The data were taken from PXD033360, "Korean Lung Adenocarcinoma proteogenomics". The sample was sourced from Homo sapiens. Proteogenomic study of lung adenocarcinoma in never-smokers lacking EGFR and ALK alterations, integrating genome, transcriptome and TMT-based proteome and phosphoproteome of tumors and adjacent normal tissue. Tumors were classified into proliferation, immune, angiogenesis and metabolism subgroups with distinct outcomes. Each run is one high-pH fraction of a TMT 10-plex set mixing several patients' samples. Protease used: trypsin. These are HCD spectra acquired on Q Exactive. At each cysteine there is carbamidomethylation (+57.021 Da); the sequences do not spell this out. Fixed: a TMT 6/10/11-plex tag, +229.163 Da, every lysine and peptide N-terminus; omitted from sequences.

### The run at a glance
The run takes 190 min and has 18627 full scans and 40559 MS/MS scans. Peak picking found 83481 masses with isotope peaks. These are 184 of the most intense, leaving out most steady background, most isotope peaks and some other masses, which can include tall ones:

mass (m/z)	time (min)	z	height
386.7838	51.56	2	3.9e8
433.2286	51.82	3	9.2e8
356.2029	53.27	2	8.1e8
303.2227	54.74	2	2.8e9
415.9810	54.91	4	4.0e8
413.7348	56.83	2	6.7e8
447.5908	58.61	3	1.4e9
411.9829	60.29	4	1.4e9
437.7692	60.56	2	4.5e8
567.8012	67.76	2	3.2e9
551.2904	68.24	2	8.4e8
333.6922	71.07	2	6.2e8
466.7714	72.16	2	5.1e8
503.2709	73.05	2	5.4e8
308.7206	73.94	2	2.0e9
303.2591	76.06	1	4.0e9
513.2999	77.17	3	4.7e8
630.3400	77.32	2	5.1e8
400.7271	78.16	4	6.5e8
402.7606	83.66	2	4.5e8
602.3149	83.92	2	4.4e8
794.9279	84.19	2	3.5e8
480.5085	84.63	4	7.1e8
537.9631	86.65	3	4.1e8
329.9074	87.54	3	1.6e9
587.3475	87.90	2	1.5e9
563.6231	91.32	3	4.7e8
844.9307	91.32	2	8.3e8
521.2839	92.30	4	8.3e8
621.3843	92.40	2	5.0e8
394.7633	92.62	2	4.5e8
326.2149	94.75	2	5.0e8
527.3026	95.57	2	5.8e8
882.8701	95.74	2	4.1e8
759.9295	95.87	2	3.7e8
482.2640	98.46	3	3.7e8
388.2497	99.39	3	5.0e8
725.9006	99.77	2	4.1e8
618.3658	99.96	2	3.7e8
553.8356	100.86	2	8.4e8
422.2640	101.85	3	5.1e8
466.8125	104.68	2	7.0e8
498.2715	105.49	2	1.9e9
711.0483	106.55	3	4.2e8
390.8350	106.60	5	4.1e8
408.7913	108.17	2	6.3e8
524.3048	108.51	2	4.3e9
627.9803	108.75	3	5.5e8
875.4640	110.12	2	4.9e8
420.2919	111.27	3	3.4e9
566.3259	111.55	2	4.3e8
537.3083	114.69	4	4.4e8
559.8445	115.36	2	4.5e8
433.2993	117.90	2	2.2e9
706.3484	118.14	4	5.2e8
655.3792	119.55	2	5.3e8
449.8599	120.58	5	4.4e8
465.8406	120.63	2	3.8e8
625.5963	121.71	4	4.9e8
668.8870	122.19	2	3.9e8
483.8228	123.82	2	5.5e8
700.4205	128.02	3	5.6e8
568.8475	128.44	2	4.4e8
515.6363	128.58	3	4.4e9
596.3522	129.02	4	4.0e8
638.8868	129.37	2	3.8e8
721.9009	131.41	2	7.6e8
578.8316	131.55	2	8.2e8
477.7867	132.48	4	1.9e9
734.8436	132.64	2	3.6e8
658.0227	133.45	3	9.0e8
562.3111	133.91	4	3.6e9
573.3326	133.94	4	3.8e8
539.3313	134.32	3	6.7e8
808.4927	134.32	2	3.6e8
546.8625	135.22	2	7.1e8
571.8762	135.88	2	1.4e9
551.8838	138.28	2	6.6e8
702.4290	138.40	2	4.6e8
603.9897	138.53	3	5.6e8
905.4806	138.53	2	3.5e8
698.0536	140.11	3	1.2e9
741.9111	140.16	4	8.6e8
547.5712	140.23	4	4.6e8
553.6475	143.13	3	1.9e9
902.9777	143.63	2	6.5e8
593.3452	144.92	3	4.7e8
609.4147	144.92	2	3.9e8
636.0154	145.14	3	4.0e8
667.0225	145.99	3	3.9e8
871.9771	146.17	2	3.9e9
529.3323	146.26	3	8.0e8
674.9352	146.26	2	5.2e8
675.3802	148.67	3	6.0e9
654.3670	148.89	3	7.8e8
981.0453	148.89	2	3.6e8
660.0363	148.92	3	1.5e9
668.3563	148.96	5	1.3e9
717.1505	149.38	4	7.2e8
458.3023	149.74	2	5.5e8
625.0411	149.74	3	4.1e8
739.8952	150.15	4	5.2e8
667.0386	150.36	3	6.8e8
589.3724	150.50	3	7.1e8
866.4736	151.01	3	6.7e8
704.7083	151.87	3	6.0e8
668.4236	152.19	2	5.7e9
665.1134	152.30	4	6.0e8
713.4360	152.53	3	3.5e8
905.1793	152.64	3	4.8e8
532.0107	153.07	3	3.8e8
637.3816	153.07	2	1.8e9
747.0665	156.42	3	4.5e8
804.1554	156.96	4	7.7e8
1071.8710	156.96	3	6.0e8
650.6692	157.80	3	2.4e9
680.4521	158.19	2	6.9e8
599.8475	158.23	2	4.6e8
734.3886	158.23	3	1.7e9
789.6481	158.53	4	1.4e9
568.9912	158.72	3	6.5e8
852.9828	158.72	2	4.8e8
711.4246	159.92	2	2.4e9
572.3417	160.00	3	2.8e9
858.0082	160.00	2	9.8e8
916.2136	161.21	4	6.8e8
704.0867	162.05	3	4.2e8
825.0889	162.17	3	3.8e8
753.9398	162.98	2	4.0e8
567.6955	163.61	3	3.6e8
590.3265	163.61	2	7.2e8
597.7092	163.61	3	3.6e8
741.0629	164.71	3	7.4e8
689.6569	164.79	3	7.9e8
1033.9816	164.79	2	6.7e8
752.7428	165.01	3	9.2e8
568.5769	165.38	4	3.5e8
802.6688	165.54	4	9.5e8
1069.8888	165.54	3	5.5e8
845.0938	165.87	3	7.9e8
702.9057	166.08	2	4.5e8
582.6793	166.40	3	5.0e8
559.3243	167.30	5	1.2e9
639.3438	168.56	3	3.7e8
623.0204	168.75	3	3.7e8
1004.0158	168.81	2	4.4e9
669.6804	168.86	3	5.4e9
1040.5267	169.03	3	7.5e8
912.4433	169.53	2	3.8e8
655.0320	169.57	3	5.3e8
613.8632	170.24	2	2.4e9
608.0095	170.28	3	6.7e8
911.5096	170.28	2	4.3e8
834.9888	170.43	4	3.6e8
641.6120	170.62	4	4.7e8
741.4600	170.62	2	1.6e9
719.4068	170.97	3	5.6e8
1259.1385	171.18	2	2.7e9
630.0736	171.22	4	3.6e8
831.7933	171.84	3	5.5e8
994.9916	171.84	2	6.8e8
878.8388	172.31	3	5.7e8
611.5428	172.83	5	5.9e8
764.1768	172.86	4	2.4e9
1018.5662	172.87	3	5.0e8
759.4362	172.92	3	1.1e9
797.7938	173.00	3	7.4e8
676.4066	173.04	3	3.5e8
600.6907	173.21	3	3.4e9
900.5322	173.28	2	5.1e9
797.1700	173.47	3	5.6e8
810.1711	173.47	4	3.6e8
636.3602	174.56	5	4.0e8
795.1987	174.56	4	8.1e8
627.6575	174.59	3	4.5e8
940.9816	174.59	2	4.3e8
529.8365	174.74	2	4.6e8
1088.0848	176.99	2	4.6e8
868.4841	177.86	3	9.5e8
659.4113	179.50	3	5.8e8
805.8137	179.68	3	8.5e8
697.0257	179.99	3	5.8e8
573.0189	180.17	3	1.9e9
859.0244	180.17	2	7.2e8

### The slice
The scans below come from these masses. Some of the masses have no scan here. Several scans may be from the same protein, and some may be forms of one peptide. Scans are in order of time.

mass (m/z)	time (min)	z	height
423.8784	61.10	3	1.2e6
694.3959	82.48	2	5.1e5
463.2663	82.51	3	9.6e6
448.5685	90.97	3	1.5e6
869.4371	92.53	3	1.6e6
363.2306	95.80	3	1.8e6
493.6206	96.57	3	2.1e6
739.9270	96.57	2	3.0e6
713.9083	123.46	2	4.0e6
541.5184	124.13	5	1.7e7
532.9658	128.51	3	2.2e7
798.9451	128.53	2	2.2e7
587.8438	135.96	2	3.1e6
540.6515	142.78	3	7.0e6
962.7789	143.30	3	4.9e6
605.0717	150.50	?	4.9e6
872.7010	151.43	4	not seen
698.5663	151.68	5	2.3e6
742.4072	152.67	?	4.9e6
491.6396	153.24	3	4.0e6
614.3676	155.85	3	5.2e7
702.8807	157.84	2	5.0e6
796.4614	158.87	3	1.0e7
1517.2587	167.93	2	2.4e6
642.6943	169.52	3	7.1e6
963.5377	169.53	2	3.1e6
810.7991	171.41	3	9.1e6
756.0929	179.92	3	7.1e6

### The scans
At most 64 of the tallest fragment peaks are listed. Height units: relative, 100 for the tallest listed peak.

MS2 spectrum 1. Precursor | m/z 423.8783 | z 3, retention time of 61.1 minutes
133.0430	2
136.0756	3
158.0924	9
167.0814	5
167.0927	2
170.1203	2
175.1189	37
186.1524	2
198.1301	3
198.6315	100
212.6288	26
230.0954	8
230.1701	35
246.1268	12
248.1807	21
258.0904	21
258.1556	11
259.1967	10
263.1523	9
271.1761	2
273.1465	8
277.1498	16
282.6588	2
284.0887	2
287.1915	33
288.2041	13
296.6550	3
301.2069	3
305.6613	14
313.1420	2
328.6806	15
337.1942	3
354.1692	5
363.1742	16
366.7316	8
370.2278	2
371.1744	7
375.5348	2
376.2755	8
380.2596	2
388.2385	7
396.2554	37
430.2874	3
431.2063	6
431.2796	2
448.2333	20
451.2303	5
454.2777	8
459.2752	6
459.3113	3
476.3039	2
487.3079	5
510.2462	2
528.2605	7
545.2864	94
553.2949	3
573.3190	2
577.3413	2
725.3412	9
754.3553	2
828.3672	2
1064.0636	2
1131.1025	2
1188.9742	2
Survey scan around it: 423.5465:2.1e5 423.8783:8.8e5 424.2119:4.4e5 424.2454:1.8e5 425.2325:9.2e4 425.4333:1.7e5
Match: GHEGDPCLR (confident)
What each peak is:
* 133.0430 = imm. C(cam)
* 158.0924 = y1-NH3
* 175.1189 = y1
* 212.6288 = b2^2
* 230.0954 = internal PC-CO
* 230.1701 = whole tag
* 258.0904 = internal PC
* 259.1967 = a1
* 271.1761 = y2-NH3
* 273.1465 = y4^2
* 277.1498 = b3^2
* 287.1915 = b1
* 288.2041 = y2
* 296.6550 = b4-H2O^2
* 305.6613 = b4^2
* 354.1692 = b5-H2O^2
* 363.1742 = b5^2
* 371.1744 = internal PCL
* 396.2554 = a2
* 431.2063 = y3-NH3
* 448.2333 = y3
* 528.2605 = y4-NH3
* 545.2864 = y4
* 553.2949 = b3
* 725.3412 = b5
* 828.3672 = y7-H2O

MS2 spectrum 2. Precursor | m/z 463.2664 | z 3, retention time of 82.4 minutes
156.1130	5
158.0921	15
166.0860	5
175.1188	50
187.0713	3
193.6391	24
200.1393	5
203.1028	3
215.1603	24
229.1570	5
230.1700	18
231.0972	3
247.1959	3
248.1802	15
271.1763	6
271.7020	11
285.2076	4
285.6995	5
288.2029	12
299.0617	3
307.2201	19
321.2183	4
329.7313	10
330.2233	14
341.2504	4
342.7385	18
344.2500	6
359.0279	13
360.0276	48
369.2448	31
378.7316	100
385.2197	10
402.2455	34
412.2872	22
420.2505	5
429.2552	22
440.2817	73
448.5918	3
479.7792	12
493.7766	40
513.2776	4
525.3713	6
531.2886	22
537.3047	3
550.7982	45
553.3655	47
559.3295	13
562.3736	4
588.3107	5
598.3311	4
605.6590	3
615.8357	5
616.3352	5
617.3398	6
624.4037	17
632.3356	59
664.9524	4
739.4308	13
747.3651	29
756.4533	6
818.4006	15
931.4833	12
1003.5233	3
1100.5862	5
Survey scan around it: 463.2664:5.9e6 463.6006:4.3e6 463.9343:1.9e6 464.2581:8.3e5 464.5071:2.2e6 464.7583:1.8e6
Match: RALADTENLR (confident)
What each peak is:
* 158.0921 = y1-NH3
* 175.1188 = y1
* 187.0713 = internal AD
* 193.6391 = b1^2
* 203.1028 = internal TE-CO
* 229.1570 = b2^2
* 230.1700 = whole tag
* 231.0972 = internal TE
* 271.1763 = y2-NH3
* 285.6995 = b3^2
* 288.2029 = y2
* 321.2183 = b4^2
* 378.7316 = b5^2
* 385.2197 = y3-NH3
* 402.2455 = y3
* 420.2505 = b6-H2O^2
* 429.2552 = b6^2
* 440.2817 = b2-NH3
* 493.7766 = b7^2
* 513.2776 = y4-H2O
* 531.2886 = y4
* 550.7982 = b8^2
* 553.3655 = b3-NH3
* 598.3311 = b9-H2O^2
* 624.4037 = b4-NH3
* 632.3356 = y5
* 739.4308 = b5-NH3
* 747.3651 = y6
* 756.4533 = b5
* 818.4006 = y7
* 931.4833 = y8
* 1100.5862 = b8

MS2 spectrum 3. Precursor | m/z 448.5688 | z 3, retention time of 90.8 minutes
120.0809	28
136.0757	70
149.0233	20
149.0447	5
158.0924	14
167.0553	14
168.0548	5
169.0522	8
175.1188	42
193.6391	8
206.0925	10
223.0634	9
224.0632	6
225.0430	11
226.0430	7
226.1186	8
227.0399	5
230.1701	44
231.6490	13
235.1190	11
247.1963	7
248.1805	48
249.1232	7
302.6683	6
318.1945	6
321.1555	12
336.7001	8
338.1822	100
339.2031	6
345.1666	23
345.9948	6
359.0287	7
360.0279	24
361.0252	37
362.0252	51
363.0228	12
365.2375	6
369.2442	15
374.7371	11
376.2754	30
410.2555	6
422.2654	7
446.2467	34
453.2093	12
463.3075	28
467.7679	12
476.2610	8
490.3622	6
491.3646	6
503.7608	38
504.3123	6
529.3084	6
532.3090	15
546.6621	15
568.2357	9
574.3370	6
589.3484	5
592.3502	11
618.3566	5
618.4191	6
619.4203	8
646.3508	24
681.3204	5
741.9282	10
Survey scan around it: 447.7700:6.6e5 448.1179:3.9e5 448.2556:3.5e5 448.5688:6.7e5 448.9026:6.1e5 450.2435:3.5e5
Match: RYNLDDYR (confident)
What each peak is:
* 136.0757 = imm. Y
* 158.0924 = y1-NH3
* 175.1188 = y1
* 193.6391 = b1^2
* 230.1701 = whole tag
* 321.1555 = y2-NH3
* 338.1822 = y2
* 446.2467 = b5^2
* 453.2093 = y3
* 503.7608 = b6^2
* 532.3090 = b2-NH3
* 568.2357 = y4
* 646.3508 = b3-NH3
* 681.3204 = y5

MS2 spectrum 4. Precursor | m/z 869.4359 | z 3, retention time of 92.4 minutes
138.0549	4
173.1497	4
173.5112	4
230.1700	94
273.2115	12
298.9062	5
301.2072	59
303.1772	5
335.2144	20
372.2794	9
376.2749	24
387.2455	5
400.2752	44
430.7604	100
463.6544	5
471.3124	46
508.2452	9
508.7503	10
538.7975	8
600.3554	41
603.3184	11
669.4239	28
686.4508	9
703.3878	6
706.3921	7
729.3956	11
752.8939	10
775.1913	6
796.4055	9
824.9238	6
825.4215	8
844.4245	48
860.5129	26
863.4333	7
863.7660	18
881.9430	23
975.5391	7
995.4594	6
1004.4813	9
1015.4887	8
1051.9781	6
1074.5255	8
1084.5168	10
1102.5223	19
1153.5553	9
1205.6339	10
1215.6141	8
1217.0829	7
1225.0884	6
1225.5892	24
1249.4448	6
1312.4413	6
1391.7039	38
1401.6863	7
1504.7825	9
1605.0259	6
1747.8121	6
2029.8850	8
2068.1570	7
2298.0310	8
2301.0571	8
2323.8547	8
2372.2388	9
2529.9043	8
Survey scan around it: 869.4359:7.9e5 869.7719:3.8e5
Match: AVAEEDNGSIGEETDSSPGRK (confident)
What each peak is:
* 230.1700 = whole tag
* 273.2115 = a1
* 301.2072 = b1
* 335.2144 = y4-NH3^2
* 372.2794 = a2
* 376.2749 = y1
* 387.2455 = y5^2
* 400.2752 = b2
* 430.7604 = y6^2
* 471.3124 = b3
* 538.7975 = y8^2
* 600.3554 = b4
* 603.3184 = y9^2
* 669.4239 = y4-NH3
* 686.4508 = y4
* 729.3956 = b5
* 752.8939 = y12^2
* 796.4055 = y13^2
* 824.9238 = y14^2
* 825.4215 = y14^2 iso1
* 844.4245 = b6
* 860.5129 = y6
* 863.4333 = p-H2O^3
* 863.7660 = p-NH3^3
* 881.9430 = y15^2
* 975.5391 = y7
* 995.4594 = y17-NH3^2
* 1015.4887 = b8
* 1074.5255 = a9
* 1084.5168 = b9-H2O
* 1102.5223 = b9
* 1153.5553 = y20^2
* 1205.6339 = y9
* 1215.6141 = b10
* 1391.7039 = y11
* 1504.7825 = y12

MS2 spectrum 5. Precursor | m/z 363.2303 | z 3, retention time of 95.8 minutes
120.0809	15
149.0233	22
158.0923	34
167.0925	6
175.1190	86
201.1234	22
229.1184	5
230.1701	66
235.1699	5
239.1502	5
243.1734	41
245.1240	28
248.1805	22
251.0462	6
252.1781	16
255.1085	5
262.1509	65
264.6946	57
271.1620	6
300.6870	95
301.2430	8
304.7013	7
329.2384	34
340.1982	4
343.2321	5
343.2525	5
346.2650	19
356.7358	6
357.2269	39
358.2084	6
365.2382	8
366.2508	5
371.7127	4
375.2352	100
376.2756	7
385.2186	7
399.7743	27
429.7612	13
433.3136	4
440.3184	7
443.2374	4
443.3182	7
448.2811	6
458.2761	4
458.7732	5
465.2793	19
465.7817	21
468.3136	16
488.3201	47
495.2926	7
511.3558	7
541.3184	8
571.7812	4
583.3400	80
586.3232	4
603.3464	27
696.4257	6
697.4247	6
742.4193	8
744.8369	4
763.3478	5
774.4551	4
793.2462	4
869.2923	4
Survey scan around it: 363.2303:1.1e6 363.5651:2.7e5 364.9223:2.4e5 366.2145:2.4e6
Match: VRDILSR (confident)
What each peak is:
* 158.0923 = y1-NH3
* 175.1190 = y1
* 201.1234 = internal LS
* 229.1184 = internal DI
* 230.1701 = whole tag
* 243.1734 = b2^2
* 245.1240 = y2-NH3
* 262.1509 = y2
* 300.6870 = b3^2
* 301.2430 = a1
* 329.2384 = b1
* 357.2269 = b4^2
* 358.2084 = y3-NH3
* 371.7127 = y6-NH3^2
* 375.2352 = y3
* 385.2186 = internal RDI
* 448.2811 = b6-H2O^2
* 468.3136 = b2-NH3
* 488.3201 = y4
* 583.3400 = b3-NH3
* 586.3232 = y5-NH3
* 603.3464 = y5
* 696.4257 = b4-NH3
* 742.4193 = y6-NH3

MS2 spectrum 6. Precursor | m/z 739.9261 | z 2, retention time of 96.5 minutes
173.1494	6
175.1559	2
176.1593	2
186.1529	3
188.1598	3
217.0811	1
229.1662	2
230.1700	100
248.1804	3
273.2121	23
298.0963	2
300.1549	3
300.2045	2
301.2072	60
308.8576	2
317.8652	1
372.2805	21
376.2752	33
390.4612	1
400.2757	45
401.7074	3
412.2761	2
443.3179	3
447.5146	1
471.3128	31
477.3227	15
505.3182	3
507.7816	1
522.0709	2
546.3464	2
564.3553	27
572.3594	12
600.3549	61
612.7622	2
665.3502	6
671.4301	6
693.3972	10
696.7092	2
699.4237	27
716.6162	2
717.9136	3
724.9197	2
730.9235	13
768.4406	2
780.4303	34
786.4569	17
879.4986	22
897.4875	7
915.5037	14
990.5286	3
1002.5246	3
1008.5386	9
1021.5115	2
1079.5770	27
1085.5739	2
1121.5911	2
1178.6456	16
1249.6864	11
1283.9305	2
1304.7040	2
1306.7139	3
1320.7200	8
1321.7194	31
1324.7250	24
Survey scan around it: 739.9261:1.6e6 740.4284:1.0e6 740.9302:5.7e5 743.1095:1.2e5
Match: AVAEVSESTK (confident)
What each peak is:
* 217.0811 = internal SE
* 230.1700 = whole tag
* 273.2121 = a1
* 300.1549 = internal VAE
* 301.2072 = b1
* 372.2805 = a2
* 376.2752 = y1
* 400.2757 = b2
* 443.3179 = a3
* 471.3128 = b3
* 477.3227 = y2
* 546.3464 = y3-H2O
* 564.3553 = y3
* 572.3594 = a4
* 600.3549 = b4
* 671.4301 = a5
* 693.3972 = y4
* 699.4237 = b5
* 730.9235 = p-H2O^2
* 768.4406 = b6-H2O
* 780.4303 = y5
* 786.4569 = b6
* 879.4986 = y6
* 897.4875 = b7-H2O
* 915.5037 = b7
* 990.5286 = y7-H2O
* 1002.5246 = b8
* 1008.5386 = y7
* 1079.5770 = y8
* 1085.5739 = b9-H2O
* 1178.6456 = y9

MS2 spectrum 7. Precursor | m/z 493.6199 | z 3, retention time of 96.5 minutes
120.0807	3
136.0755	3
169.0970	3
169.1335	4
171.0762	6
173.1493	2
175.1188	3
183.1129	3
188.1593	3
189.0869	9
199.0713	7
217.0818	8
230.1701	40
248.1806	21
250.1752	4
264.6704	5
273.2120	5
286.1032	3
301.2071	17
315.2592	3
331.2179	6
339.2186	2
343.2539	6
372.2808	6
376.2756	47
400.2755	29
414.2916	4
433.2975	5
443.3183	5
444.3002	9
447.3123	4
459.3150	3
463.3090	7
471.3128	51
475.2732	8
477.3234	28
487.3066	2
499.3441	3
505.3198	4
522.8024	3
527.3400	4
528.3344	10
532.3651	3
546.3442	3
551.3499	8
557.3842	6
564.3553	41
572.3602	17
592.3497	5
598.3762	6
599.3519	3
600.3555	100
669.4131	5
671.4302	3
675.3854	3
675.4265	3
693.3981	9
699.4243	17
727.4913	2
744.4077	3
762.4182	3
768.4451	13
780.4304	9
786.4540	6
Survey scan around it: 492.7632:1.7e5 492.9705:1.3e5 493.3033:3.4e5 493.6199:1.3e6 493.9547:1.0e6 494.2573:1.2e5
Same neutral mass as scan 6, in a different charge state and at about the same time. Shared peaks include that scan's b4, b5, b6, y1, y2, y3, y4 and y5.
Match: AVAEVSESTK (confident)
What each peak is:
* 171.0762 = internal ST-H2O
* 189.0869 = internal ST
* 199.0713 = internal SE-H2O
* 217.0818 = internal SE
* 230.1701 = whole tag
* 273.2120 = a1
* 301.2071 = b1
* 372.2808 = a2
* 376.2756 = y1
* 400.2755 = b2
* 443.3183 = a3
* 459.3150 = y2-H2O
* 471.3128 = b3
* 477.3234 = y2
* 546.3442 = y3-H2O
* 564.3553 = y3
* 572.3602 = a4
* 600.3555 = b4
* 671.4302 = a5
* 675.3854 = y4-H2O
* 693.3981 = y4
* 699.4243 = b5
* 762.4182 = y5-H2O
* 768.4451 = b6-H2O
* 780.4304 = y5
* 786.4540 = b6

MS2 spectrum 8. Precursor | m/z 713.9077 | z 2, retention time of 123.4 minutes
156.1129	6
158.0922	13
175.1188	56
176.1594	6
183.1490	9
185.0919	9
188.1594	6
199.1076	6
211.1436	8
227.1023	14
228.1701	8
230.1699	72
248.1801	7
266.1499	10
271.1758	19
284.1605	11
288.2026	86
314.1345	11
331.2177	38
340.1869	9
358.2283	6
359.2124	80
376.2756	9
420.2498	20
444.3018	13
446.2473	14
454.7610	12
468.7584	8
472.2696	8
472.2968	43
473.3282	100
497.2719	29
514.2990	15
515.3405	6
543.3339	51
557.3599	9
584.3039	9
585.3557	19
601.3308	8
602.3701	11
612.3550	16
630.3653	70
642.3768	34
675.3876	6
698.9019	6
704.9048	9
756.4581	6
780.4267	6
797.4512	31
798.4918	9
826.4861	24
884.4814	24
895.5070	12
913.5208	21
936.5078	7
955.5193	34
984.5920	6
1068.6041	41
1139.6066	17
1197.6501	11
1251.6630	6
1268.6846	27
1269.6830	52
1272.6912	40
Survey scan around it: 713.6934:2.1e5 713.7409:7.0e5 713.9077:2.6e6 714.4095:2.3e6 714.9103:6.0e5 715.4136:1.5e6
Match: ELASPVSPELR (confident)
What each peak is:
* 158.0922 = y1-NH3
* 175.1188 = y1
* 185.0919 = internal SP
* 199.1076 = internal PE-CO
* 227.1023 = internal PE
* 230.1699 = whole tag
* 266.1499 = internal SPV-H2O
* 271.1758 = y2-NH3
* 284.1605 = internal SPV
* 288.2026 = y2
* 314.1345 = internal SPE
* 331.2177 = a1
* 340.1869 = internal PEL
* 359.2124 = b1
* 444.3018 = a2
* 472.2968 = b2
* 497.2719 = y4-NH3
* 514.2990 = y4
* 515.3405 = a3
* 543.3339 = b3
* 584.3039 = y5-NH3
* 601.3308 = y5
* 602.3701 = a4
* 612.3550 = b4-H2O
* 630.3653 = b4
* 704.9048 = p-H2O^2
* 780.4267 = y7-NH3
* 797.4512 = y7
* 798.4918 = a6
* 826.4861 = b6
* 884.4814 = y8
* 895.5070 = b7-H2O
* 913.5208 = b7
* 955.5193 = y9
* 1068.6041 = y10
* 1139.6066 = b9

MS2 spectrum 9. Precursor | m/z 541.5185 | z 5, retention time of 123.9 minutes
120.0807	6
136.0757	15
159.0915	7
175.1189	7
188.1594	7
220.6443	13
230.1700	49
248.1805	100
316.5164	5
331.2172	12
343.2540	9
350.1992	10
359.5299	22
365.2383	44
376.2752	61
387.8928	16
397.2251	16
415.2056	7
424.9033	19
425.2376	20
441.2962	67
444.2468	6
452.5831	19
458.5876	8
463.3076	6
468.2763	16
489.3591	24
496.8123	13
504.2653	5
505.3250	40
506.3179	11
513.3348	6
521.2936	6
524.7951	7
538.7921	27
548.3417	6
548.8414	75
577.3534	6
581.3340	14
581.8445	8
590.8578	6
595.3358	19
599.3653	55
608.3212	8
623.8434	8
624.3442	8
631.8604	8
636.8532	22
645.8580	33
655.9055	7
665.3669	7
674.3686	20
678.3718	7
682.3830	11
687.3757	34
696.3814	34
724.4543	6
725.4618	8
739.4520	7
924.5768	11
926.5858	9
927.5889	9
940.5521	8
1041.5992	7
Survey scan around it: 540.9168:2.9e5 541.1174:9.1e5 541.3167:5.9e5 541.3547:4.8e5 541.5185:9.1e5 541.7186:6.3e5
Match: no peptide assigned

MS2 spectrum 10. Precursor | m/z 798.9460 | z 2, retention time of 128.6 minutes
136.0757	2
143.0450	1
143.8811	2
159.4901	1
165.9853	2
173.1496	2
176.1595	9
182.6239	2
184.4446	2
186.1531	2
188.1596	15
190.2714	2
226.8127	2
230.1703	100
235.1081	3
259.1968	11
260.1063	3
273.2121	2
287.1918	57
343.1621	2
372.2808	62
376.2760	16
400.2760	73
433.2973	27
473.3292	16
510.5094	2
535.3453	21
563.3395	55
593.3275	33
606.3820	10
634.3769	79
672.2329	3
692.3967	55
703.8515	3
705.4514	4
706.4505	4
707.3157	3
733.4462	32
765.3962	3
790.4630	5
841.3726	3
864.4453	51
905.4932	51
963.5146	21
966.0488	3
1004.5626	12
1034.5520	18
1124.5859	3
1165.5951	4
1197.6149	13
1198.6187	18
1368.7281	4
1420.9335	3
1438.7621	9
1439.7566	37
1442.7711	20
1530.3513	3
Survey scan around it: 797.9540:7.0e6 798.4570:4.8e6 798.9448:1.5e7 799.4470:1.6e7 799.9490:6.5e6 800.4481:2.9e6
Match: GIYAVGDVCGK (confident)
What each peak is:
* 136.0757 = imm. Y
* 230.1703 = whole tag
* 235.1081 = internal YA
* 259.1968 = a1
* 260.1063 = internal VC
* 287.1918 = b1
* 343.1621 = internal AVGD
* 372.2808 = a2
* 376.2760 = y1
* 400.2760 = b2
* 433.2973 = y2
* 535.3453 = a3
* 563.3395 = b3
* 593.3275 = y3
* 606.3820 = a4
* 634.3769 = b4
* 692.3967 = y4
* 705.4514 = a5
* 733.4462 = b5
* 790.4630 = b6
* 864.4453 = y6
* 905.4932 = b7
* 963.5146 = y7
* 1004.5626 = b8
* 1034.5520 = y8
* 1197.6149 = y9
* 1198.6187 = y9 iso1

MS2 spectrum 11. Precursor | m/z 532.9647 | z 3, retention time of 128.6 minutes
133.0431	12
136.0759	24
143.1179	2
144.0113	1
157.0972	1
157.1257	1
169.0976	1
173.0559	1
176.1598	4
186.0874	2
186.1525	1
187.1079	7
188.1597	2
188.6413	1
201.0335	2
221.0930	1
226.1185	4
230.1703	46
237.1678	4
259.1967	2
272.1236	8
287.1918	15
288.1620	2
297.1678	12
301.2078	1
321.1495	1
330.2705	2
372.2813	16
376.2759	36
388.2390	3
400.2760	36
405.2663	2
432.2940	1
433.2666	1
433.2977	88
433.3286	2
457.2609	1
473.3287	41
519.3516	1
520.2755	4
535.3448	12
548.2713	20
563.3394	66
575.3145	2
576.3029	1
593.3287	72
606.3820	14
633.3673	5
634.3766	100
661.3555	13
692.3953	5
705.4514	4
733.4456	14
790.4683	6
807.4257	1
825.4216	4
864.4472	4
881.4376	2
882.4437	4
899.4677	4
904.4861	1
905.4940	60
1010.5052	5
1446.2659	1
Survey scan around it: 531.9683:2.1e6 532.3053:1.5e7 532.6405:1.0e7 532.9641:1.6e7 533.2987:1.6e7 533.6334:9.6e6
The same neutral mass as scan 10, at another charge and at about the same time. Shared peaks include that scan's b5, b6, b7, y1, y2, y3, y4 and y6.
Match: GIYAVGDVCGK (confident)
What each peak is:
* 133.0431 = imm. C(cam)
* 136.0759 = imm. Y
* 157.0972 = internal VG
* 173.0559 = internal GD
* 188.6413 = y1^2
* 230.1703 = whole tag
* 259.1967 = a1
* 272.1236 = internal VGD
* 287.1918 = b1
* 297.1678 = y3^2
* 372.2813 = a2
* 376.2759 = y1
* 400.2760 = b2
* 433.2977 = y2
* 535.3448 = a3
* 563.3394 = b3
* 575.3145 = y3-H2O
* 576.3029 = y3-NH3
* 593.3287 = y3
* 606.3820 = a4
* 634.3766 = b4
* 692.3953 = y4
* 705.4514 = a5
* 733.4456 = b5
* 790.4683 = b6
* 807.4257 = y5
* 864.4472 = y6
* 905.4940 = b7

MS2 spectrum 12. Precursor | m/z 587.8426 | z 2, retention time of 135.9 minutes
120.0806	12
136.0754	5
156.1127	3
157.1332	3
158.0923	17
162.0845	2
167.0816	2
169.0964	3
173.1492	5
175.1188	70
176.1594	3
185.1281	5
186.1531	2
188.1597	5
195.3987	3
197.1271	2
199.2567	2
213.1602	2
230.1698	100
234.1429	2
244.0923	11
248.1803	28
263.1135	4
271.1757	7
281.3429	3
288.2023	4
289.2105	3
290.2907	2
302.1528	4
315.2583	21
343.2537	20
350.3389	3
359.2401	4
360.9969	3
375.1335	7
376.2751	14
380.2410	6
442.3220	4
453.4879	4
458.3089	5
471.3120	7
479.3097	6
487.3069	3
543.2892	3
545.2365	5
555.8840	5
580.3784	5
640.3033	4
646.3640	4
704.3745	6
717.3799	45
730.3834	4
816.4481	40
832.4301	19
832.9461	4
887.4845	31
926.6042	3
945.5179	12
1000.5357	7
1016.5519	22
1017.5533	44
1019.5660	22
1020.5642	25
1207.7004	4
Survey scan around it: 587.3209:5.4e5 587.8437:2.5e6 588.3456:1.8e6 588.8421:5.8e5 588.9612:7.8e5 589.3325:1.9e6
Match: IQDMVAIR (confident)
What each peak is:
* 157.1332 = internal AI-CO
* 158.0923 = y1-NH3
* 175.1188 = y1
* 185.1281 = internal AI
* 230.1698 = whole tag
* 244.0923 = internal QD
* 271.1757 = y2-NH3
* 288.2023 = y2
* 302.1528 = internal MVA
* 315.2583 = a1
* 343.2537 = b1
* 359.2401 = y3
* 375.1335 = internal QDM
* 458.3089 = y4
* 471.3120 = b2
* 704.3745 = y6
* 717.3799 = b4
* 816.4481 = b5
* 832.4301 = y7
* 887.4845 = b6

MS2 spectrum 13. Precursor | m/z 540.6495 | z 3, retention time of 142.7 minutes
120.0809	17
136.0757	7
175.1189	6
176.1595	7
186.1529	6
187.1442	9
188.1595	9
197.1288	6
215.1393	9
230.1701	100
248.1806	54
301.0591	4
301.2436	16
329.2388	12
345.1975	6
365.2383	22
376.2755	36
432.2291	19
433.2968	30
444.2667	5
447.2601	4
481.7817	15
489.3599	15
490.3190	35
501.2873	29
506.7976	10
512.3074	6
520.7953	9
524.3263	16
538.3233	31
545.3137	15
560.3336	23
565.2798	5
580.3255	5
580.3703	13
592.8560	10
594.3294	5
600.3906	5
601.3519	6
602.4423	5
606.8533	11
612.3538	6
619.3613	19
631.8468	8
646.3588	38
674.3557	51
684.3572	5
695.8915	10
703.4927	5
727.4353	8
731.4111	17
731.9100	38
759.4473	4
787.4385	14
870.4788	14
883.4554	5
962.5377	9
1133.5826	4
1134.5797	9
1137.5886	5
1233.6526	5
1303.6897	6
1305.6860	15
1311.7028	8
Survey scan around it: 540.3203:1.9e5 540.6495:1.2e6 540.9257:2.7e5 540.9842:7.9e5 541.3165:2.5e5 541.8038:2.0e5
Match: SDLEITLEGGK (fairly confident)
What each peak is:
* 230.1701 = whole tag
* 376.2755 = y1
* 432.2291 = b2
* 433.2968 = y2
* 490.3190 = y3
* 545.3137 = b3
* 601.3519 = y4-H2O
* 619.3613 = y4
* 646.3588 = a4
* 674.3557 = b4
* 759.4473 = a5
* 787.4385 = b5
* 870.4788 = b6-H2O

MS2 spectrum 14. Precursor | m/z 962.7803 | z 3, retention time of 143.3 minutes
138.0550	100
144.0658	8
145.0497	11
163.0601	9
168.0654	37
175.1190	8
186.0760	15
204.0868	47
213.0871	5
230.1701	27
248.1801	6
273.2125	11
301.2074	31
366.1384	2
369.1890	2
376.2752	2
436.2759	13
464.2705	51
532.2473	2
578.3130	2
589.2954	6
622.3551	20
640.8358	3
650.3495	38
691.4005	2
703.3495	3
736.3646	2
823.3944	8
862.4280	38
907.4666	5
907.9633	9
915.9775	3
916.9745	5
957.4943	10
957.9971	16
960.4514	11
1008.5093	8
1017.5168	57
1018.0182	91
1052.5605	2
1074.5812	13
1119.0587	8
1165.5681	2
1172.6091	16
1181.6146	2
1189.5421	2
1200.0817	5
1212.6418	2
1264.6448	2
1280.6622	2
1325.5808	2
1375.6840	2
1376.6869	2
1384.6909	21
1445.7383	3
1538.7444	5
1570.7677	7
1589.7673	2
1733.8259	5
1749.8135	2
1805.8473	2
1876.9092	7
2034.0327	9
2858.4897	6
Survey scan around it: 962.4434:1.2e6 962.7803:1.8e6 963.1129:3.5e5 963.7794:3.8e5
Match: AYWPDVIHSFPN[+1054.3700]R via the M+1 peak (fairly confident)
What each peak is:
* 138.0550 = HexNAc fragment oxonium
* 144.0658 = HexNAc fragment oxonium
* 168.0654 = HexNAc-2H2O oxonium
* 175.1190 = y1
* 186.0760 = HexNAc-H2O oxonium
* 204.0868 = HexNAc oxonium
* 213.0871 = internal PD
* 230.1701 = whole tag
* 273.2125 = a1
* 301.2074 = b1
* 366.1384 = HexHexNAc oxonium
* 369.1890 = y3-NH3
* 436.2759 = a2
* 464.2705 = b2
* 622.3551 = a3
* 640.8358 = b9-H2O^2
* 650.3495 = b3
* 862.4280 = b5
* 915.9775 = Y0^2
* 1017.5168 = Y1^2
* 1018.0182 = Y1^2 iso1
* 1074.5812 = b7
* 1119.0587 = Y2^2
* 1181.6146 = y10
* 1200.0817 = Y3^2
* 1280.6622 = b9-H2O
* 1445.7383 = b10
* 2034.0327 = Y1

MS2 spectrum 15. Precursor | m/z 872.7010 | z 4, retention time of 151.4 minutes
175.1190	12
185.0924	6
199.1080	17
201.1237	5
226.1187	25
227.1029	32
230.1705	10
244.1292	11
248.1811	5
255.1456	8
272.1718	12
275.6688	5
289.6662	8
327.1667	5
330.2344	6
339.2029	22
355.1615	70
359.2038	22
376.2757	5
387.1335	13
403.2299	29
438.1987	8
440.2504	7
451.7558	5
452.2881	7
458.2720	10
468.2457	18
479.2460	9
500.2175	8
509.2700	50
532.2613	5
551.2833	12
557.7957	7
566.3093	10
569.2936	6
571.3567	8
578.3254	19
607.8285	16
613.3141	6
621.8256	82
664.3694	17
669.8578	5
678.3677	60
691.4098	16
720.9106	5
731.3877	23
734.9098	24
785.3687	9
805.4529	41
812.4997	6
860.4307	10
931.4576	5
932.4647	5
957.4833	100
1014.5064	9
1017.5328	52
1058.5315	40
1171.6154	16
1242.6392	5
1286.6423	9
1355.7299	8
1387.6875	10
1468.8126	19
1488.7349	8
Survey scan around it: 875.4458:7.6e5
Match: M[+15.9949]QHLNPDPQLIPEQITTDITPECLVSPR (fairly confident)
What each peak is:
* 175.1190 = y1
* 230.1705 = whole tag
* 255.1456 = y2-NH3
* 272.1718 = y2
* 339.2029 = internal PQL
* 355.1615 = internal PEQ
* 359.2038 = y3
* 387.1335 = internal PEC
* 438.1987 = internal PDPQ
* 452.2881 = internal PQLI
* 458.2720 = y4
* 468.2457 = internal IPEQ
* 479.2460 = y8^2
* 500.2175 = internal PECL
* 532.2613 = b7-H2O^2
* 551.2833 = internal PDPQL
* 569.2936 = internal PEQIT
* 571.3567 = y5
* 578.3254 = b3-CH4SO
* 664.3694 = internal PDPQLI
* 691.4098 = b4-CH4SO
* 731.3877 = y6
* 805.4529 = b5-CH4SO
* 860.4307 = y7
* 957.4833 = y8
* 1017.5328 = b7-CH4SO
* 1058.5315 = y9
* 1171.6154 = y10
* 1242.6392 = b9-CH4SO
* 1286.6423 = y11
* 1355.7299 = b10-CH4SO
* 1387.6875 = y12
* 1468.8126 = b11-CH4SO
* 1488.7349 = y13

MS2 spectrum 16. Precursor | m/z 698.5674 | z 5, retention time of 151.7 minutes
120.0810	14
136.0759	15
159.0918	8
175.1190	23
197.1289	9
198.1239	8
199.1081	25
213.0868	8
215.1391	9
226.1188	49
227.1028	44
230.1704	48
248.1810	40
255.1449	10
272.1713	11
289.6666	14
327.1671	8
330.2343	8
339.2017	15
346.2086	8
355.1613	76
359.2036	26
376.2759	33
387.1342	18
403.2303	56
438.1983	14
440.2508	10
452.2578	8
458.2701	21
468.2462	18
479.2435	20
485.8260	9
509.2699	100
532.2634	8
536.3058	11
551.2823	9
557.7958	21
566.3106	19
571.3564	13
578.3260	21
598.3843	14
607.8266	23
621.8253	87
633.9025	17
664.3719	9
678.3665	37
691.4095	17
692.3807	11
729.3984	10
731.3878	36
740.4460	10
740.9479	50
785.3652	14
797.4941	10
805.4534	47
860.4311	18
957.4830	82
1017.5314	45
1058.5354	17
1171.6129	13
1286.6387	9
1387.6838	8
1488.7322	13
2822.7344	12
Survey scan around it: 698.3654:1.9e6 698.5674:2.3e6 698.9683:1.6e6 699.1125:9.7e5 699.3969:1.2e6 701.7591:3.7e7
Match: M[+15.9949]QHLNPDPQLIPEQITTDITPECLVSPR via the M+1 peak (leaning)
What each peak is:
* 175.1190 = y1
* 230.1704 = whole tag
* 255.1449 = y2-NH3
* 272.1713 = y2
* 339.2017 = internal PQL
* 355.1613 = internal PEQ
* 359.2036 = y3
* 387.1342 = internal PEC
* 438.1983 = internal PDPQ
* 458.2701 = y4
* 468.2462 = internal IPEQ
* 479.2435 = y8^2
* 532.2634 = b7-H2O^2
* 551.2823 = internal PDPQL
* 571.3564 = y5
* 578.3260 = b3-CH4SO
* 691.4095 = b4-CH4SO
* 731.3878 = y6
* 805.4534 = b5-CH4SO
* 860.4311 = y7
* 957.4830 = y8
* 1017.5314 = b7-CH4SO
* 1058.5354 = y9
* 1171.6129 = y10
* 1286.6387 = y11
* 1387.6838 = y12
* 1488.7322 = y13

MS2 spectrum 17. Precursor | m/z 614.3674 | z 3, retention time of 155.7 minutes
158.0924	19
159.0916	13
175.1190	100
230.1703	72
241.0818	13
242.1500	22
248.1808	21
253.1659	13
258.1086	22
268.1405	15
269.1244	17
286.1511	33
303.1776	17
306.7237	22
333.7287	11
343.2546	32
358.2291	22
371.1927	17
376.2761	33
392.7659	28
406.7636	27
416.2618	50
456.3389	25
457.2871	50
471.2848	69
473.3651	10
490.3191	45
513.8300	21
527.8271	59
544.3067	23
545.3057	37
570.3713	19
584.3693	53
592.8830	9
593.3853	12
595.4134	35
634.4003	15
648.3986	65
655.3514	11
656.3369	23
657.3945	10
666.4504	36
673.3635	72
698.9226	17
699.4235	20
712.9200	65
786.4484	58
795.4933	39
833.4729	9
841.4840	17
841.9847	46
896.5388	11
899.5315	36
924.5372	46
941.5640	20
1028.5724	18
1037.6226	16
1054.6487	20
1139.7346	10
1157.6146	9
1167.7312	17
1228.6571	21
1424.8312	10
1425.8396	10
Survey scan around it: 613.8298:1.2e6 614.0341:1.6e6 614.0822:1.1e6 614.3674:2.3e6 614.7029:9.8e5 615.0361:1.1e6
Match: LLRAEELIQEIQR via the M+1 peak (confident)
What each peak is:
* 158.0924 = y1-NH3
* 175.1190 = y1
* 230.1703 = whole tag
* 242.1500 = internal IQ
* 258.1086 = internal QE
* 286.1511 = y2-NH3
* 303.1776 = y2
* 306.7237 = b3^2
* 333.7287 = b4-NH3^2
* 343.2546 = b1
* 371.1927 = internal IQE
* 406.7636 = b5^2
* 416.2618 = y3
* 456.3389 = b2
* 471.2848 = b6^2
* 527.8271 = b7^2
* 545.3057 = y4
* 584.3693 = b8^2
* 595.4134 = b3-NH3
* 648.3986 = b9^2
* 655.3514 = y5-H2O
* 656.3369 = y5-NH3
* 666.4504 = b4-NH3
* 673.3635 = y5
* 712.9200 = b10^2
* 786.4484 = y6
* 795.4933 = b5-NH3
* 899.5315 = y7
* 924.5372 = b6-NH3
* 941.5640 = b6
* 1028.5724 = y8
* 1037.6226 = b7-NH3
* 1054.6487 = b7
* 1139.7346 = a8
* 1157.6146 = y9
* 1167.7312 = b8
* 1228.6571 = y10
* 1424.8312 = b10
* 1425.8396 = b10 iso1

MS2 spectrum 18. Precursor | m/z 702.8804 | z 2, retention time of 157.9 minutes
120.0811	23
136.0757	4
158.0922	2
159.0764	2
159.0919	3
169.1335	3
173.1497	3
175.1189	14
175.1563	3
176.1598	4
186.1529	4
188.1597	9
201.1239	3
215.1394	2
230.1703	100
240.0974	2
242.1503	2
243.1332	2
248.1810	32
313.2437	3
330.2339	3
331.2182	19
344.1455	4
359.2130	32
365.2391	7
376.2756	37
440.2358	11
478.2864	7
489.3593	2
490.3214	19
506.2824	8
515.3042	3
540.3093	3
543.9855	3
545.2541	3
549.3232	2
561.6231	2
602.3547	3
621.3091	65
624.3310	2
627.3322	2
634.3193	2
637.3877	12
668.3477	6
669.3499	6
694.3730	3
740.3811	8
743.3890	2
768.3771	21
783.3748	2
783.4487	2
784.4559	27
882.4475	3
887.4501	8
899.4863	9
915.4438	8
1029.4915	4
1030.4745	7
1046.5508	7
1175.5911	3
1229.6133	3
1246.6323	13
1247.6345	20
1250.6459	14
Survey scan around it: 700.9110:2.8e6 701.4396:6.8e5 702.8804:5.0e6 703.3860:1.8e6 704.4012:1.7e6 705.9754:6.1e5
Match: EFDFFNK (confident)
What each peak is:
* 120.0811 = imm. F
* 230.1703 = whole tag
* 331.2182 = a1
* 359.2130 = b1
* 376.2756 = y1
* 478.2864 = a2
* 490.3214 = y2
* 506.2824 = b2
* 621.3091 = b3
* 637.3877 = y3
* 694.3730 = p-NH3^2
* 740.3811 = a4
* 768.3771 = b4
* 784.4559 = y4
* 887.4501 = a5
* 899.4863 = y5
* 915.4438 = b5
* 1029.4915 = b6
* 1046.5508 = y6

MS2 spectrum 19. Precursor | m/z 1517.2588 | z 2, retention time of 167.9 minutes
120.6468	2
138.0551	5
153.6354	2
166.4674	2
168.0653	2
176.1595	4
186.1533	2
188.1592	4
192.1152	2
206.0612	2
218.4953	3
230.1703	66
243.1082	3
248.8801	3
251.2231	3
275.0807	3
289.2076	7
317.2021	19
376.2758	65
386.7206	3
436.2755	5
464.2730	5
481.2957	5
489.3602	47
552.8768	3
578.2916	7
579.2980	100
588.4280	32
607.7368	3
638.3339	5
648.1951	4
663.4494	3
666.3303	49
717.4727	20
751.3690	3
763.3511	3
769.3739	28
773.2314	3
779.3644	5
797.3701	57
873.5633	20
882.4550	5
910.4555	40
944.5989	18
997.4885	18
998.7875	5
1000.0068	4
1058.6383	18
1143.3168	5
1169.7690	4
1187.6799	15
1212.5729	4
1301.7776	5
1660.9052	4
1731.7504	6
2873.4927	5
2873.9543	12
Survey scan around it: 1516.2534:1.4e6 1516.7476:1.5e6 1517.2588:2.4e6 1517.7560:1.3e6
Match: SFDSMISTNCTEELENAGVEVLK via the M+2 peak (confident)
What each peak is:
* 230.1703 = whole tag
* 243.1082 = internal NAG
* 275.0807 = internal NC
* 289.2076 = a1
* 317.2021 = b1
* 376.2758 = y1
* 436.2755 = a2
* 464.2730 = b2
* 489.3602 = y2
* 579.2980 = b3
* 588.4280 = y3
* 638.3339 = a4
* 666.3303 = b4
* 717.4727 = y4
* 769.3739 = a5
* 779.3644 = b5-H2O
* 797.3701 = b5
* 873.5633 = y6
* 882.4550 = a6
* 910.4555 = b6
* 944.5989 = y7
* 997.4885 = b7
* 1058.6383 = y8
* 1187.6799 = y9
* 1212.5729 = b9
* 1731.7504 = b13

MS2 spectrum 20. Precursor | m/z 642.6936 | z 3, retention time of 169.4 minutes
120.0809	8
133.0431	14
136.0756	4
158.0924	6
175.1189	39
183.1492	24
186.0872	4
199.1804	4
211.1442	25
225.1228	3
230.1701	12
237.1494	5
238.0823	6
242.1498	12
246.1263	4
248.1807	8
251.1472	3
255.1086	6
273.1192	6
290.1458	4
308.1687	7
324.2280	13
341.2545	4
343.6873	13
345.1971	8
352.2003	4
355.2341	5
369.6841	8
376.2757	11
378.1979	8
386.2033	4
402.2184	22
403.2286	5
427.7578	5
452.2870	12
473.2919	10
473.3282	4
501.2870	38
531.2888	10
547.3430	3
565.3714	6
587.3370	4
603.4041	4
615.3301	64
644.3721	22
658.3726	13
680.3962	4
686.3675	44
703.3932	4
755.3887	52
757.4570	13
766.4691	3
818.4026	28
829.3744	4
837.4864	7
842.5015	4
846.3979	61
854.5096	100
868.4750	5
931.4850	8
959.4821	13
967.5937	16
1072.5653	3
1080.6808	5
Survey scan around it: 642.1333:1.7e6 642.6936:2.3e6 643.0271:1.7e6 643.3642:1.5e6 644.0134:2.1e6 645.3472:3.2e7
Match: DGVNACILPLLQIDR (confident)
What each peak is:
* 133.0431 = imm. C(cam)
* 158.0924 = y1-NH3
* 175.1189 = y1
* 183.1492 = internal LP-CO
* 186.0872 = internal NA
* 211.1442 = internal LP
* 230.1701 = whole tag
* 242.1498 = internal LQ
* 273.1192 = y2-NH3
* 290.1458 = y2
* 324.2280 = internal ILP
* 345.1971 = b1
* 355.2341 = internal LLQ
* 386.2033 = y3-NH3
* 402.2184 = b2
* 403.2286 = y3
* 427.7578 = y7^2
* 452.2870 = internal PLLQ
* 473.2919 = a3
* 501.2870 = b3
* 531.2888 = y4
* 565.3714 = internal PLLQI
* 587.3370 = a4
* 615.3301 = b4
* 644.3721 = y5
* 658.3726 = a5
* 680.3962 = internal PLLQID
* 686.3675 = b5
* 757.4570 = y6
* 818.4026 = a6
* 829.3744 = b6-NH3
* 837.4864 = y7-NH3
* 846.3979 = b6
* 854.5096 = y7
* 931.4850 = a7
* 959.4821 = b7
* 967.5937 = y8
* 1072.5653 = b8
* 1080.6808 = y9

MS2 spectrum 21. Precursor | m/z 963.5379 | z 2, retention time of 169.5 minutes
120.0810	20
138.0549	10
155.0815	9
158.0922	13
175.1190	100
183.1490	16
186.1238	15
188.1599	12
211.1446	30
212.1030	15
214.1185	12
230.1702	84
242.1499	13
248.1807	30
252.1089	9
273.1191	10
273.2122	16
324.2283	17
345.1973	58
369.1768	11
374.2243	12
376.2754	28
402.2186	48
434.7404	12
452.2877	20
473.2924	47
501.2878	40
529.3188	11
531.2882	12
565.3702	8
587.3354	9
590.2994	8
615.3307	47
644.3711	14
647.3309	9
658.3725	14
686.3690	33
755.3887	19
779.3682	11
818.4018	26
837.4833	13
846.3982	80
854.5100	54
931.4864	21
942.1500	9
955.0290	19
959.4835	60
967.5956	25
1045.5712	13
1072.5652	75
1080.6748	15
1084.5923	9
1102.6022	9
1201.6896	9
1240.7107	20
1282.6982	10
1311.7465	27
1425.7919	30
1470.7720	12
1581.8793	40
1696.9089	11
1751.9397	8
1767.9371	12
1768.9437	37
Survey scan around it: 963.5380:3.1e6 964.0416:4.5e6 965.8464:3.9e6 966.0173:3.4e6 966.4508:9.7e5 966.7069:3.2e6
Same neutral mass as scan 20, at another charge and at about the same time. Shared peaks include that scan's b7, b8, y1, y4, y5, y7, y8 and y9.
Match: DGVNACILPLLQIDR (confident)
What each peak is:
* 158.0922 = y1-NH3
* 175.1190 = y1
* 183.1490 = internal LP-CO
* 186.1238 = internal VN-CO
* 211.1446 = internal LP
* 214.1185 = internal VN
* 230.1702 = whole tag
* 242.1499 = internal LQ
* 273.1191 = y2-NH3
* 324.2283 = internal ILP
* 345.1973 = b1
* 374.2243 = a2
* 402.2186 = b2
* 452.2877 = internal PLLQ
* 473.2924 = a3
* 501.2878 = b3
* 531.2882 = y4
* 565.3702 = internal PLLQI
* 587.3354 = a4
* 615.3307 = b4
* 644.3711 = y5
* 658.3725 = a5
* 686.3690 = b5
* 818.4018 = a6
* 837.4833 = y7-NH3
* 846.3982 = b6
* 854.5100 = y7
* 931.4864 = a7
* 955.0290 = p-NH3^2
* 959.4835 = b7
* 967.5956 = y8
* 1072.5652 = b8
* 1080.6748 = y9
* 1240.7107 = y10
* 1282.6982 = b10
* 1311.7465 = y11
* 1425.7919 = y12
* 1581.8793 = y14

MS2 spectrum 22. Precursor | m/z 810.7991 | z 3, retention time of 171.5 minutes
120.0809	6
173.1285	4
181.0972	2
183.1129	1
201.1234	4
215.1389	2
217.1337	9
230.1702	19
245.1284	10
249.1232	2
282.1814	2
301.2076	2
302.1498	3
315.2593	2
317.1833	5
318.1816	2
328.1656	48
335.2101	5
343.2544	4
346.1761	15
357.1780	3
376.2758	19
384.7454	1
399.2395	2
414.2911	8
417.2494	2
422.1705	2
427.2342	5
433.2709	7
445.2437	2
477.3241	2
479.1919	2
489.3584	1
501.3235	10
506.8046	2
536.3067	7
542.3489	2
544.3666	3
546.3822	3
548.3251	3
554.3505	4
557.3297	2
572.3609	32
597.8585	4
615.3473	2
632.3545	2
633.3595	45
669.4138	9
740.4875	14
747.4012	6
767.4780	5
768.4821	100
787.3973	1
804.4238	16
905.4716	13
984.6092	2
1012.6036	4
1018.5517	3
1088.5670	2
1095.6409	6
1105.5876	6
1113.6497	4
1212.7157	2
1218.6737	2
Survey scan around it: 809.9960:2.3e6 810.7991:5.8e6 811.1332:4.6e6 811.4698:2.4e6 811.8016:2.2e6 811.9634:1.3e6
Match: LASAPVPFTVLSLTGNPCK (confident)
What each peak is:
* 120.0809 = imm. F
* 173.1285 = internal TV-CO
* 183.1129 = internal TV-H2O
* 201.1234 = internal TV
* 215.1389 = internal LT
* 217.1337 = internal PF-CO
* 230.1702 = whole tag
* 245.1284 = internal PF
* 249.1232 = internal FT
* 315.2593 = a1
* 317.1833 = y3^2
* 328.1656 = internal PFT-H2O
* 343.2544 = b1
* 346.1761 = internal PFT
* 376.2758 = y1
* 414.2911 = b2
* 445.2437 = internal VPFT
* 501.3235 = b3
* 536.3067 = y2
* 544.3666 = a4
* 554.3505 = b4-H2O
* 572.3609 = b4
* 615.3473 = y3-H2O
* 633.3595 = y3
* 669.4138 = b5
* 740.4875 = a6
* 747.4012 = y4
* 768.4821 = b6
* 787.3973 = y5-NH3
* 804.4238 = y5
* 905.4716 = y6
* 984.6092 = a8
* 1012.6036 = b8
* 1018.5517 = y7
* 1088.5670 = y8-NH3
* 1095.6409 = b9-H2O
* 1105.5876 = y8
* 1113.6497 = b9
* 1212.7157 = b10
* 1218.6737 = y9

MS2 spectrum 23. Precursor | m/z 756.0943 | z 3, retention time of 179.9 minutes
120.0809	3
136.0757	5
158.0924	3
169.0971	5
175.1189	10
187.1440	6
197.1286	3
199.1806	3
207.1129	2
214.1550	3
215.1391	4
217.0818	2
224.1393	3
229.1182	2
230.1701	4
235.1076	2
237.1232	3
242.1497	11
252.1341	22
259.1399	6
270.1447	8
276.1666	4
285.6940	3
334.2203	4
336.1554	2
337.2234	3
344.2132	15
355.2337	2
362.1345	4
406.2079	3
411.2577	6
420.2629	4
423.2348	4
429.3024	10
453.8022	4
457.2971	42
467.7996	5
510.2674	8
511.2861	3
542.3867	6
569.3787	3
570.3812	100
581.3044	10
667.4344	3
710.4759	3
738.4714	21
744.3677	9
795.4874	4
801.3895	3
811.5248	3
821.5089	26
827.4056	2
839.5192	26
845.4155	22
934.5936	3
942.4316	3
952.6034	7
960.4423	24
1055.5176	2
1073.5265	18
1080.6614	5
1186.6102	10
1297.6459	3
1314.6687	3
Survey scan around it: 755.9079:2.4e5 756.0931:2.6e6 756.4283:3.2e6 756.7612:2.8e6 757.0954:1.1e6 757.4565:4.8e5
Match: NLLPATLQLIDTYASFTR (confident)
What each peak is:
* 120.0809 = imm. F
* 136.0757 = imm. Y
* 158.0924 = y1-NH3
* 169.0971 = internal PA
* 175.1189 = y1
* 187.1440 = internal TL-CO
* 197.1286 = internal TL-H2O
* 207.1129 = internal YA-CO
* 214.1550 = internal LQ-CO
* 215.1391 = internal TL
* 217.0818 = internal DT
* 229.1182 = internal ID
* 230.1701 = whole tag
* 235.1076 = internal YA
* 242.1497 = internal LQ
* 252.1341 = internal PAT-H2O
* 259.1399 = y2-NH3
* 270.1447 = internal PAT
* 276.1666 = y2
* 336.1554 = internal TYA
* 344.2132 = b1
* 355.2337 = internal LQL
* 406.2079 = y3-NH3
* 423.2348 = y3
* 429.3024 = a2
* 457.2971 = b2
* 510.2674 = y4
* 511.2861 = internal PATLQ
* 542.3867 = a3
* 570.3812 = b3
* 581.3044 = y5
* 667.4344 = b4
* 710.4759 = a5
* 738.4714 = b5
* 744.3677 = y6
* 811.5248 = a6
* 821.5089 = b6-H2O
* 827.4056 = y7-H2O
* 839.5192 = b6
* 845.4155 = y7
* 934.5936 = b7-H2O
* 942.4316 = y8-H2O
* 952.6034 = b7
* 960.4423 = y8
* 1055.5176 = y9-H2O
* 1073.5265 = y9
* 1080.6614 = b8
* 1186.6102 = y10
* 1297.6459 = y11-NH3
* 1314.6687 = y11

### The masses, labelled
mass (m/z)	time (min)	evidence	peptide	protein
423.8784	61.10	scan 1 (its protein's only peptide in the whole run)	GHEGDPCLR	DKK2 (rests on one peptide)
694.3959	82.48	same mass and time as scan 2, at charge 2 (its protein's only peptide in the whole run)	RALADTENLR	GRPEL1 (rests on one peptide)
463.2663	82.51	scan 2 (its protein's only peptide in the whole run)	RALADTENLR	GRPEL1 (rests on one peptide)
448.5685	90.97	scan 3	RYNLDDYR	UBR4
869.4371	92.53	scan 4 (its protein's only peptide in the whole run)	AVAEEDNGSIGEETDSSPGRK	STIM1 (rests on one peptide)
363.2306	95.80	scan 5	VRDILSR	UBR4 (or a close relative)
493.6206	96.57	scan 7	AVAEVSESTK	RABEP2
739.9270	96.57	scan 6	AVAEVSESTK	RABEP2
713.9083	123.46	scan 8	ELASPVSPELR	UBR4
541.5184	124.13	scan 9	unlabelled	-
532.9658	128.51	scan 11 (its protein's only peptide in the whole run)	GIYAVGDVCGK	GSR (rests on one peptide)
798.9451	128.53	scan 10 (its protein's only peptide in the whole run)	GIYAVGDVCGK	GSR (rests on one peptide)
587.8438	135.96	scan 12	IQDMVAIR	UBR4
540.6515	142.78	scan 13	SDLEITLEGGK	FERMT2
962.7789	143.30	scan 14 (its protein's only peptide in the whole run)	AYWPDVIHSFPN[+1054.3700]R via the M+1 peak	RNASET2 (rests on one peptide)
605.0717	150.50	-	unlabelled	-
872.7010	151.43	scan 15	M[+15.9949]QHLNPDPQLIPEQITTDITPECLVSPR	FERMT2
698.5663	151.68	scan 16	M[+15.9949]QHLNPDPQLIPEQITTDITPECLVSPR via the M+1 peak (uncertain)	FERMT2, if the peptide is right
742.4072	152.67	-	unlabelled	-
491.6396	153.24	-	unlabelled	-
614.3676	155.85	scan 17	LLRAEELIQEIQR via the M+1 peak	RABEP2
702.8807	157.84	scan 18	EFDFFNK	PI4KA (or a close relative)
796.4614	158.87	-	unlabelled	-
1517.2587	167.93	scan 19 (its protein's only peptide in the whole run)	SFDSMISTNCTEELENAGVEVLK via the M+2 peak	GSR (rests on one peptide)
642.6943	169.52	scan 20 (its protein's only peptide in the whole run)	DGVNACILPLLQIDR	TRPV2 (rests on one peptide)
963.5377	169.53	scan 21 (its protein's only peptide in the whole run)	DGVNACILPLLQIDR	TRPV2 (rests on one peptide)
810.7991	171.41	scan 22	LASAPVPFTVLSLTGNPCK	UBR4
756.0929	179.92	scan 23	NLLPATLQLIDTYASFTR	UBR4

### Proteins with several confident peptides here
- Scans 3, 5, 8, 12, 22 and 23: 6 peptides of E3 ubiquitin-protein ligase UBR4 (UBR4, Q5T4S7). These scans cover residues 175-185, 444-450, 1157-1174, 1945-1963, 2211-2218 and 4319-4326 of its 5183 residues. 1 of the peptides could also come from a close relative.
- Scans 6, 7 and 17: 2 peptides of Rab GTPase-binding effector protein 2 (RABEP2, Q9H5N1). These scans cover residues 59-68 and 170-182 of its 569 residues.
- Scans 10, 11 and 19: 2 peptides of Glutathione reductase, mitochondrial (GSR, P00390). These scans cover residues 269-291 and 369-379 of its 522 residues.
- Scans 13 and 15: 2 peptides of Fermitin family homolog 2 (FERMT2, Q96AC1). These scans cover residues 351-361 and 498-525 of its 680 residues. Scan 16 may belong here too.